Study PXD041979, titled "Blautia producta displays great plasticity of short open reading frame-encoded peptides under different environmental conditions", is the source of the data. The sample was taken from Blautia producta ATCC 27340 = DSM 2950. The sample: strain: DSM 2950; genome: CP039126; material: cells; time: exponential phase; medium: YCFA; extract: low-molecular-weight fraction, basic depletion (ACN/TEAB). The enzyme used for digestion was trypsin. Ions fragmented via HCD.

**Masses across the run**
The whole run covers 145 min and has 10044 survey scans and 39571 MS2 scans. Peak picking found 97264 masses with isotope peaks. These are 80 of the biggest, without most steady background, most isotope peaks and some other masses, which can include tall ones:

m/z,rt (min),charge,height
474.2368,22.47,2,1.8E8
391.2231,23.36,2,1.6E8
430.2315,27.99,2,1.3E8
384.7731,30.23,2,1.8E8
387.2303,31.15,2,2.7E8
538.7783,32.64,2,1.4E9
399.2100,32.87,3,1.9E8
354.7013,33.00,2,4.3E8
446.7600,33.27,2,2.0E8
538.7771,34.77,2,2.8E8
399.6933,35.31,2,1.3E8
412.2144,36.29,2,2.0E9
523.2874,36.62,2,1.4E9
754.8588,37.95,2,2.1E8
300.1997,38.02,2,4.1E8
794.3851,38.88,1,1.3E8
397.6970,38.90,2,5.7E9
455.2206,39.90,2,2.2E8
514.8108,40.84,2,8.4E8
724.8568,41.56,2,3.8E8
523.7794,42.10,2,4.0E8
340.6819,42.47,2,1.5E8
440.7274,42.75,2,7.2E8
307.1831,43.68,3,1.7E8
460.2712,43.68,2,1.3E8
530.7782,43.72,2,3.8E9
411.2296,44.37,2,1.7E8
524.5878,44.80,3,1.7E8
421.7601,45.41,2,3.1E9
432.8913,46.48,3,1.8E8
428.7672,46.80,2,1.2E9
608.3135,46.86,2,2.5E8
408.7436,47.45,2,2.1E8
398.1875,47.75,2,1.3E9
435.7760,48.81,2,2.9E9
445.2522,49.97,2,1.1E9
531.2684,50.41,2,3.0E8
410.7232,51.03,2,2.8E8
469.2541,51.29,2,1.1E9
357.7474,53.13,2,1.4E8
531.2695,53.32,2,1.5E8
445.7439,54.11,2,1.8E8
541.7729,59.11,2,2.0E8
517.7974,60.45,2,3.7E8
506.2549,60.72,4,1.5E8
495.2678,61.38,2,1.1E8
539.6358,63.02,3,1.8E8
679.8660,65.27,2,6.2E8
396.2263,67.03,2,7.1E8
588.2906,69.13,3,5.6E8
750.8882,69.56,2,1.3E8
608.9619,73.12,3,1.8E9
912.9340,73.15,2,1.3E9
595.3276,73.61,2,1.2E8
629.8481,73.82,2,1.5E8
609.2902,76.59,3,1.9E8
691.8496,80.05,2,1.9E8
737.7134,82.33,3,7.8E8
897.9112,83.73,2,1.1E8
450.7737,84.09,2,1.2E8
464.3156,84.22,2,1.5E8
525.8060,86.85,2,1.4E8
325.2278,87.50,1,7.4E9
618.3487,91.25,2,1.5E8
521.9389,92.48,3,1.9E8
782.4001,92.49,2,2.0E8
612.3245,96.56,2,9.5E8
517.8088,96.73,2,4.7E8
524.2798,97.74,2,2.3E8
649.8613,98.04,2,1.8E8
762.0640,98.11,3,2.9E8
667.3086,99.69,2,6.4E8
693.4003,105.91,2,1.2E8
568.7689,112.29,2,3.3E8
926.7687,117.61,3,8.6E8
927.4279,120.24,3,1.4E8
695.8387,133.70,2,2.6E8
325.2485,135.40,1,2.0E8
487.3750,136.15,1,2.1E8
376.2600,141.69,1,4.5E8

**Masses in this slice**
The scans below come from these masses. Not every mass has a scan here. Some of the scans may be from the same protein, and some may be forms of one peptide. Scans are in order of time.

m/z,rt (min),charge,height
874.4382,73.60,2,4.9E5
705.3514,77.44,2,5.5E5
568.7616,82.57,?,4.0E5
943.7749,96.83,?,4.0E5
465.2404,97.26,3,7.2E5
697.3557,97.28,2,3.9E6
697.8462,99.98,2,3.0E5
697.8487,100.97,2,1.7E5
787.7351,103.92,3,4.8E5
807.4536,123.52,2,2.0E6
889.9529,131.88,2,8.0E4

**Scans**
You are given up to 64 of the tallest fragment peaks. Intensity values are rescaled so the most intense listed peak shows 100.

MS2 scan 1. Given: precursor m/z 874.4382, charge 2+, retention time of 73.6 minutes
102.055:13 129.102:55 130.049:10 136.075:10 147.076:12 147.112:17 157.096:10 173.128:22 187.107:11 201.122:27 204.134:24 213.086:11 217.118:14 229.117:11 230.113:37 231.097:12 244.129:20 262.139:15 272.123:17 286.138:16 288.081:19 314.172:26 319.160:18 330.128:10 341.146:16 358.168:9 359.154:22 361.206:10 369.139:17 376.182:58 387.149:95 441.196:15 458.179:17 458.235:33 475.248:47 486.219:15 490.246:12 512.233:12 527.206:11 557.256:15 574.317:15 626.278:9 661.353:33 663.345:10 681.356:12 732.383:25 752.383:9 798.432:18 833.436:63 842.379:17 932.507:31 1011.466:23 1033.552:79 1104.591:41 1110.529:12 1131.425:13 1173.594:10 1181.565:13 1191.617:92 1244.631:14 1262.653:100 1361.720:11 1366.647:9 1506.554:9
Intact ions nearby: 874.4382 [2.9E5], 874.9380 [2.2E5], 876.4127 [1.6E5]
Leading candidate: VGDDVASATVTASVVGN[Deamidated]GK - confident
Annotation:
  147.112 y1
  204.134 y2
  319.160 y3
  376.182 y4
  475.248 y5
  574.317 y6
  661.353 y7
  732.383 y8
  833.436 y9
  932.507 y10
  1033.552 y11
  1104.591 y12
  1191.617 y13
  1262.653 y14
  1361.720 y15
  681.356 y15²⁺
  157.096 b2
  272.123 b3
  387.149 b4
  486.219 b5
  557.256 b6
  187.107 y2-NH3
  358.168 y4-H2O
  359.154 y4-NH3
  458.235 y10-NH3²⁺
  1173.594 y13-H2O
  1244.631 y14-H2O
  369.139 b4-H2O
  626.278 b7-H2O
  129.102 a2
  244.129 a3
  173.128 internal TV-CO
  201.122 internal TV
  230.113 internal ASA
  286.138 internal DVA
  288.081 internal GDD
  330.128 internal DDV

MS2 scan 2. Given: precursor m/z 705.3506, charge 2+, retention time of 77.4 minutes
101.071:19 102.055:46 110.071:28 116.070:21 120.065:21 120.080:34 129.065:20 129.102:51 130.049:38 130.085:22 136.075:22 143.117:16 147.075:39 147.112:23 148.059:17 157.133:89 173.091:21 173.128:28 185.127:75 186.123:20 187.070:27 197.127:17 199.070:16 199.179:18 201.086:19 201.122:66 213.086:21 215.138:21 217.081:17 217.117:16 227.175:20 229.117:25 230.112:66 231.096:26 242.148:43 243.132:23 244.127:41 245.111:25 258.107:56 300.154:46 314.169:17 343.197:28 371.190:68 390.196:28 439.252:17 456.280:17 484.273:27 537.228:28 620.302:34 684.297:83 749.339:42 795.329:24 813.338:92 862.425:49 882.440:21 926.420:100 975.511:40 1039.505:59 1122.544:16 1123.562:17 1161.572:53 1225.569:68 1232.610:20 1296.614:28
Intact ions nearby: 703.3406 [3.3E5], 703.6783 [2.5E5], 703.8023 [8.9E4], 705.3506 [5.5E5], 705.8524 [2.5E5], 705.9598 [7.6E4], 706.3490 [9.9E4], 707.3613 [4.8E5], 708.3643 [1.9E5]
Leading candidate: IAGELLEFM[Oxidation]NEK - confident
Annotation:
  147.112 y1
  390.196 y3
  537.228 y4
  684.297 y5
  813.338 y6
  926.420 y7
  1039.505 y8
  1225.569 y10
  1296.614 y11
  185.127 b2
  242.148 b3
  371.190 b4
  484.273 b5
  129.102 y1-H2O
  130.085 y1-NH3
  620.302 y5-CH4SO
  749.339 y6-CH4SO
  795.329 y6-H2O
  862.425 y7-CH4SO
  975.511 y8-CH4SO
  1161.572 y10-CH4SO
  1232.610 y11-CH4SO
  157.133 a2
  343.197 a4
  456.280 a5
  258.107 internal AGE
  300.154 internal GEL
  102.055 Imm-E
  120.080 Imm-F

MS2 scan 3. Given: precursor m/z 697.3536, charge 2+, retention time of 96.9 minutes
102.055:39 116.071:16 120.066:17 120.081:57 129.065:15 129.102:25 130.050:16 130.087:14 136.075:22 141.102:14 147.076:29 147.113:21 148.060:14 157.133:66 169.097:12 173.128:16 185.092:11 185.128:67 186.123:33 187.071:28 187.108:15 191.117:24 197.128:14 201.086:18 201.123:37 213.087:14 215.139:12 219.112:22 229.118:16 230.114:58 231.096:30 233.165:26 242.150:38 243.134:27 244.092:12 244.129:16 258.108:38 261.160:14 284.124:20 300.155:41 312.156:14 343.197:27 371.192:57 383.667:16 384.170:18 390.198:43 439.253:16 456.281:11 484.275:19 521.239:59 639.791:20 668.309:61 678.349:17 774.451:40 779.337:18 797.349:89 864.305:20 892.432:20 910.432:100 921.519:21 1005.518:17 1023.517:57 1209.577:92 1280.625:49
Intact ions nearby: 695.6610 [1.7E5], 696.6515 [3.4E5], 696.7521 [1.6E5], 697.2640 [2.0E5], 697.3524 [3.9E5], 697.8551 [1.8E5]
Relative to scan 2, this peptide measures about 15.99 Da lighter. Recurring here: that scan's b2, b3, b4, b5, y1 and y3. Moved by the same mass: scan 2's y4 to 521.239, y5 to 668.309, y6 to 797.349, y7 to 910.432, y8 to 1023.517.
Leading candidate: IAGELLEFMNEK - confident
Annotation:
  147.113 y1
  390.198 y3
  521.239 y4
  668.309 y5
  797.349 y6
  910.432 y7
  1023.517 y8
  1209.577 y10
  1280.625 y11
  185.128 b2
  242.150 b3
  371.192 b4
  484.275 b5
  129.102 y1-H2O
  130.087 y1-NH3
  779.337 y6-H2O
  157.133 a2
  343.197 a4
  456.281 a5
  129.065 internal AG
  187.071 internal GE
  215.139 internal EL-CO
  243.134 internal EL
  244.092 internal NE
  258.108 internal AGE
  300.155 internal GEL
  102.055 Imm-E
  120.081 Imm-F

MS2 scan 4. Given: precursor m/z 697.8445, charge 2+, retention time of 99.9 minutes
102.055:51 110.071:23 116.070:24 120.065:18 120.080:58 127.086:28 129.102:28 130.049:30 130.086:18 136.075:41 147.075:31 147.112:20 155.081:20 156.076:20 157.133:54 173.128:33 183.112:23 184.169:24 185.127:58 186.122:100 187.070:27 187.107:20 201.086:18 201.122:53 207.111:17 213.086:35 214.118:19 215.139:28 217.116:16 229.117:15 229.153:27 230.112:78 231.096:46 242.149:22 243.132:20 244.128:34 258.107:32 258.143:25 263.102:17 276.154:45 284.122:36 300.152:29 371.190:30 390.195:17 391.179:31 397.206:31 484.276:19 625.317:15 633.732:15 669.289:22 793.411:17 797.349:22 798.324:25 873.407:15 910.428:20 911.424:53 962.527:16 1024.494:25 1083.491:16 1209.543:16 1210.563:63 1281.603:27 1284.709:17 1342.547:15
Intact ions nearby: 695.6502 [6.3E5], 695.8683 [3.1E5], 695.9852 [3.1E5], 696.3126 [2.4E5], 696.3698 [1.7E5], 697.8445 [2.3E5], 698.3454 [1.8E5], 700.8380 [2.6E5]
Against scan 3, this peptide measures about 0.98 Da heavier. The peaks in common include scan 3's b2, b3, b4, b5 and y1. Moved by the same mass: that scan's y3 to 391.179, y5 to 669.289, y6 to 798.324, y7 to 911.424, y8 to 1024.494.
Leading candidate: IAGELLEFMN[Deamidated]EK - confident
Annotation:
  147.112 y1
  276.154 y2
  391.179 y3
  669.289 y5
  798.324 y6
  911.424 y7
  1024.494 y8
  1210.563 y10
  1281.603 y11
  185.127 b2
  242.149 b3
  371.190 b4
  484.276 b5
  129.102 y1-H2O
  130.086 y1-NH3
  258.143 y2-H2O
  157.133 a2
  258.107 internal AGE
  300.152 internal GEL
  102.055 Imm-E
  120.080 Imm-F

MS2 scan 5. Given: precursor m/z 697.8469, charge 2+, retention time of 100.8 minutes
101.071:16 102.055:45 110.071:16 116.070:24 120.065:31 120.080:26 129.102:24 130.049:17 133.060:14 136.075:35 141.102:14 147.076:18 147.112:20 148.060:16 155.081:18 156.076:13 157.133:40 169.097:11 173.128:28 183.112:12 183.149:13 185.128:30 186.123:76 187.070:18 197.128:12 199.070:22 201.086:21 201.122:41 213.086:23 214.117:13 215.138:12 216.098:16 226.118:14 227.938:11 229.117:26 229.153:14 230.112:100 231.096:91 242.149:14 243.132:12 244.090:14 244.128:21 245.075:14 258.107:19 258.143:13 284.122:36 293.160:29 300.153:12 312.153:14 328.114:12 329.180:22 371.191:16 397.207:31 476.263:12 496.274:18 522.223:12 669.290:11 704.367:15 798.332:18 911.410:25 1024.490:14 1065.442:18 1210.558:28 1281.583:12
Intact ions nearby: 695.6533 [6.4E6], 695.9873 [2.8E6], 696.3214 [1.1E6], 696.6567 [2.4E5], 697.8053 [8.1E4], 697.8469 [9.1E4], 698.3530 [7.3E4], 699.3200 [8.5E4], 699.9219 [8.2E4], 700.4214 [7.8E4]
Same precursor as scan 4. Recurring here: scan 4's b4, y1, y5, y6, y7, y8, y10 and y11.
Leading candidate: IAGELLEFMN[Deamidated]EK - probable
Annotation:
  147.112 y1
  522.223 y4
  669.290 y5
  798.332 y6
  911.410 y7
  1024.490 y8
  1210.558 y10
  1281.583 y11
  185.128 b2
  242.149 b3
  371.191 b4
  129.102 y1-H2O
  258.143 y2-H2O
  157.133 a2
  102.055 Imm-E
  120.080 Imm-F

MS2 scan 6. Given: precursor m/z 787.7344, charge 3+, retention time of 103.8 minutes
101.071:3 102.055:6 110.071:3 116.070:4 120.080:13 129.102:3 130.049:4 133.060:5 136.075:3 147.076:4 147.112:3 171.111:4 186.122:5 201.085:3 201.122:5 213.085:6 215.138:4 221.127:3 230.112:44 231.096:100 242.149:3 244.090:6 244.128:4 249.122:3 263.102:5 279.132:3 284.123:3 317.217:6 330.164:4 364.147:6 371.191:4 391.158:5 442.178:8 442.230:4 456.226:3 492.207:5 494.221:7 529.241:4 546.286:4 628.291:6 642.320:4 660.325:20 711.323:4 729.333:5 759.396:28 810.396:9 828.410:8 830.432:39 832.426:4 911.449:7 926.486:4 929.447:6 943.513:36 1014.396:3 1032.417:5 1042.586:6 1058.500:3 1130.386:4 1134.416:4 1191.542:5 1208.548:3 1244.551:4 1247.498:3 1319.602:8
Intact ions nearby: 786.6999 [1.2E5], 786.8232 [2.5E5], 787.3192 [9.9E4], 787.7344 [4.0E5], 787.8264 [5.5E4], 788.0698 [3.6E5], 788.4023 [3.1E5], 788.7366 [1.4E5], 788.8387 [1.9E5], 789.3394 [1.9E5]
Leading candidate: LGAEAGETVTFDQVLAVNNDGLK - confident
Annotation:
  147.112 y1
  317.217 y3
  546.286 y5
  660.325 y6
  759.396 y7
  830.432 y8
  943.513 y9
  1042.586 y10
  171.111 b2
  242.149 b3
  371.191 b4
  442.230 b5
  628.291 b7
  729.333 b8
  828.410 b9
  929.447 b10
  1191.542 b12
  1319.602 b13
  129.102 y1-H2O
  642.320 y6-H2O
  926.486 y9-NH3
  711.323 b8-H2O
  810.396 b9-H2O
  911.449 b10-H2O
  1058.500 b11-H2O
  201.085 internal AE
  201.122 internal TV
  213.085 internal ET-H2O
  221.127 internal TF-CO
  231.096 internal ET
  244.090 internal DQ
  249.122 internal TF
  263.102 internal FD
  330.164 internal ETV
  364.147 internal TFD
  391.158 internal FDQ
  492.207 internal TFDQ
  101.071 Imm-Q
  102.055 Imm-E
  120.080 Imm-F

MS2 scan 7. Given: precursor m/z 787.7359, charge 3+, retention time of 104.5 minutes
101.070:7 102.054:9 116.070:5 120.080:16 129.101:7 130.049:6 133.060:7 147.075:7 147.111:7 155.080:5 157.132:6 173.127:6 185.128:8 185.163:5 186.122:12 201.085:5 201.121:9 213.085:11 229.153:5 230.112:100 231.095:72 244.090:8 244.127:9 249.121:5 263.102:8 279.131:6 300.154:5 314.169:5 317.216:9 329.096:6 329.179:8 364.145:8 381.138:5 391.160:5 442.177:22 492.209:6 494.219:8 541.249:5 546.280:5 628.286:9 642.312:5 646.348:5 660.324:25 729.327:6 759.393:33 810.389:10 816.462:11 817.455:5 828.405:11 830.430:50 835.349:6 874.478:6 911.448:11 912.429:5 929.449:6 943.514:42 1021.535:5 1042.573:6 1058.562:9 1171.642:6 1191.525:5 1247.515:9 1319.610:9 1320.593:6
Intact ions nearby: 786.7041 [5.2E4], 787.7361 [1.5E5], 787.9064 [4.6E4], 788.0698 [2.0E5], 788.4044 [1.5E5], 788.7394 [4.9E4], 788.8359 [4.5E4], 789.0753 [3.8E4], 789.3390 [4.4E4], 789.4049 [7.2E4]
The same precursor as scan 6. Shared peaks include that scan's y1, y3, y5, y6, y7, y8, y9 and y10.
Leading candidate: LGAEAGETVTFDQVLAVNNDGLK - confident
Annotation:
  147.111 y1
  317.216 y3
  546.280 y5
  660.324 y6
  759.393 y7
  830.430 y8
  943.514 y9
  1042.573 y10
  628.286 b7
  729.327 b8
  828.405 b9
  929.449 b10
  1319.610 b13
  129.101 y1-H2O
  642.312 y6-H2O
  810.389 b9-H2O
  911.448 b10-H2O
  364.145 internal TFD
  391.160 internal FDQ
  101.070 Imm-Q
  102.054 Imm-E
  120.080 Imm-F

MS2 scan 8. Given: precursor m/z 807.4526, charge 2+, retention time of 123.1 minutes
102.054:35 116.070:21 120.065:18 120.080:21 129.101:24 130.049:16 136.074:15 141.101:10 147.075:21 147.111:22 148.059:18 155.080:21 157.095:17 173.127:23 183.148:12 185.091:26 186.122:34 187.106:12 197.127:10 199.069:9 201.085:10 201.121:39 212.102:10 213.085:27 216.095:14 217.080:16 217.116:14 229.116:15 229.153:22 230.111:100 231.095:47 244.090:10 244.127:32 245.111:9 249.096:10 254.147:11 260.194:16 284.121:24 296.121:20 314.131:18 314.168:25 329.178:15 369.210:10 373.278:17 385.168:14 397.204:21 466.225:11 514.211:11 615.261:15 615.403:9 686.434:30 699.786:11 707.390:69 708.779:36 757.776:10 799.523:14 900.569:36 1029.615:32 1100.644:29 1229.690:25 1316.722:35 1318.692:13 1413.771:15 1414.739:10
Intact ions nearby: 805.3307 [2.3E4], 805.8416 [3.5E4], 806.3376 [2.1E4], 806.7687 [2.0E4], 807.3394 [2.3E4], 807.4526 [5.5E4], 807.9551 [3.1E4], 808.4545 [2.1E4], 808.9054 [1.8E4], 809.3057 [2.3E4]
Leading candidate: ISPSEAETIAEILLK - confident
Annotation:
  147.111 y1
  260.194 y2
  373.278 y3
  615.403 y5
  686.434 y6
  799.523 y7
  900.569 y8
  1029.615 y9
  1100.644 y10
  1229.690 y11
  1316.722 y12
  1413.771 y13
  707.390 y13²⁺
  201.121 b2
  129.101 y1-H2O
  173.127 a2
  296.121 internal PSE-H2O
  314.131 internal PSE
  314.168 internal IAE
  385.168 internal PSEA
  514.211 internal PSEAE
  615.261 internal PSEAET
  102.054 Imm-E

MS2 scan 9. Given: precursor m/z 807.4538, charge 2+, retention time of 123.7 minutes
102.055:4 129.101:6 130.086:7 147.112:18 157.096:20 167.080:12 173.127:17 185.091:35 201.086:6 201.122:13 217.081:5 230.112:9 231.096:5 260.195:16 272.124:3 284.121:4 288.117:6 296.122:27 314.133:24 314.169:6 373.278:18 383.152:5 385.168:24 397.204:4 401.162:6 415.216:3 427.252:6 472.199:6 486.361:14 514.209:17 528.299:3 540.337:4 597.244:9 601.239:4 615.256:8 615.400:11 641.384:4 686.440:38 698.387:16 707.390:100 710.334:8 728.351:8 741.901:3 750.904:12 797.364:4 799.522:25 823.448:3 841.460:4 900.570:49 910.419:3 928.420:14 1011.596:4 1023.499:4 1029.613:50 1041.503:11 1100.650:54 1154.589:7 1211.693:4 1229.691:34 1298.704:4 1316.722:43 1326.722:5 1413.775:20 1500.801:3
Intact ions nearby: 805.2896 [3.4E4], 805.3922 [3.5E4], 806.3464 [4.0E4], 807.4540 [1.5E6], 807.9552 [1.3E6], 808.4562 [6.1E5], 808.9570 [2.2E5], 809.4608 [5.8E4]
The same precursor as scan 8. The peaks in common include scan 8's y7, y8, y9, y10, y11, y12, y13 and y13²⁺.
Leading candidate: ISPSEAETIAEILLK - confident
Annotation:
  147.112 y1
  260.195 y2
  373.278 y3
  486.361 y4
  615.400 y5
  686.440 y6
  799.522 y7
  900.570 y8
  1029.613 y9
  1100.650 y10
  1229.691 y11
  1316.722 y12
  1413.775 y13
  707.390 y13²⁺
  1500.801 y14
  750.904 y14²⁺
  201.122 b2
  129.101 y1-H2O
  130.086 y1-NH3
  1011.596 y9-H2O
  1298.704 y12-H2O
  698.387 y13-H2O²⁺
  741.901 y14-H2O²⁺
  797.364 b8-H2O
  173.127 a2
  157.096 internal SP-CO
  167.080 internal SP-H2O
  185.091 internal SP
  201.086 internal EA
  217.081 internal SE
  231.096 internal ET
  272.124 internal SPS
  288.117 internal SEA
  296.122 internal PSE-H2O
  314.133 internal PSE
  314.169 internal IAE
  385.168 internal PSEA
  401.162 internal SPSE
  415.216 internal AETI
  427.252 internal IAEI
  514.209 internal PSEAE
  615.256 internal PSEAET
  102.055 Imm-E

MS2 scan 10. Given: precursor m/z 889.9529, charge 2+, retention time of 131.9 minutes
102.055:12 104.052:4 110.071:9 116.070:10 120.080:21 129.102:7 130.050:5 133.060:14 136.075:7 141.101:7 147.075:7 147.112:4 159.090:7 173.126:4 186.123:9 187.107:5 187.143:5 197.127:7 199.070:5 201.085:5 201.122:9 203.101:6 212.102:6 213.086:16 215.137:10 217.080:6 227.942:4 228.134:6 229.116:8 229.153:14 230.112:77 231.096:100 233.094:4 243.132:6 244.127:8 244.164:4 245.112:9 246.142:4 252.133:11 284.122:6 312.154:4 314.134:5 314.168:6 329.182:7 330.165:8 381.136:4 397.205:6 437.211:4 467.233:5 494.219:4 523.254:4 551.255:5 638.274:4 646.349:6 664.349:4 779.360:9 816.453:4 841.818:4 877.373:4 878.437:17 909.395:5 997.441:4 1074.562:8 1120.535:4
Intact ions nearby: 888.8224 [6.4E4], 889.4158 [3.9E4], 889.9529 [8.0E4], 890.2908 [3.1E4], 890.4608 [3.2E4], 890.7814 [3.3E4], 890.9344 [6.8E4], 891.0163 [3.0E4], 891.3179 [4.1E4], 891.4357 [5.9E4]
Leading candidate: unassigned

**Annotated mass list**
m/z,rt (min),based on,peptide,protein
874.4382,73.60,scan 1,VGDDVASATVTASVVGN[Deamidated]GK,rplU
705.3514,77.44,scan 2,IAGELLEFM[Oxidation]NEK,Uncharacterized protein (A0ABX6JEF5)
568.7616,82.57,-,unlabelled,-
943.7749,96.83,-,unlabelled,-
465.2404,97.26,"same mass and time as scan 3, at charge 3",IAGELLEFMNEK,Uncharacterized protein (A0ABX6JEF5)
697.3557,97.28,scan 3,IAGELLEFMNEK,Uncharacterized protein (A0ABX6JEF5)
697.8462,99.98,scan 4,IAGELLEFMN[Deamidated]EK,Uncharacterized protein (A0ABX6JEF5)
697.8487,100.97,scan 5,IAGELLEFMN[Deamidated]EK,Uncharacterized protein (A0ABX6JEF5)
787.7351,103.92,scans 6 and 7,LGAEAGETVTFDQVLAVNNDGLK,rplU
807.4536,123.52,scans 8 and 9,ISPSEAETIAEILLK,Uncharacterized protein (A0ABX6JEF5)
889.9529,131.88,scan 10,unlabelled,-

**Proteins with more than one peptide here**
- Scans 1, 6 and 7: 2 peptides of Large ribosomal subunit protein bL21 (rplU, A0ABX6J3A3). These scans cover residues 25-66 of its 101 residues.
- Scans 2, 3, 4, 5, 8 and 9: 2 peptides of Uncharacterized protein (GXM18_17625, A0ABX6JEF5). These scans cover residues 9-20 and 22-36 of its 62 residues.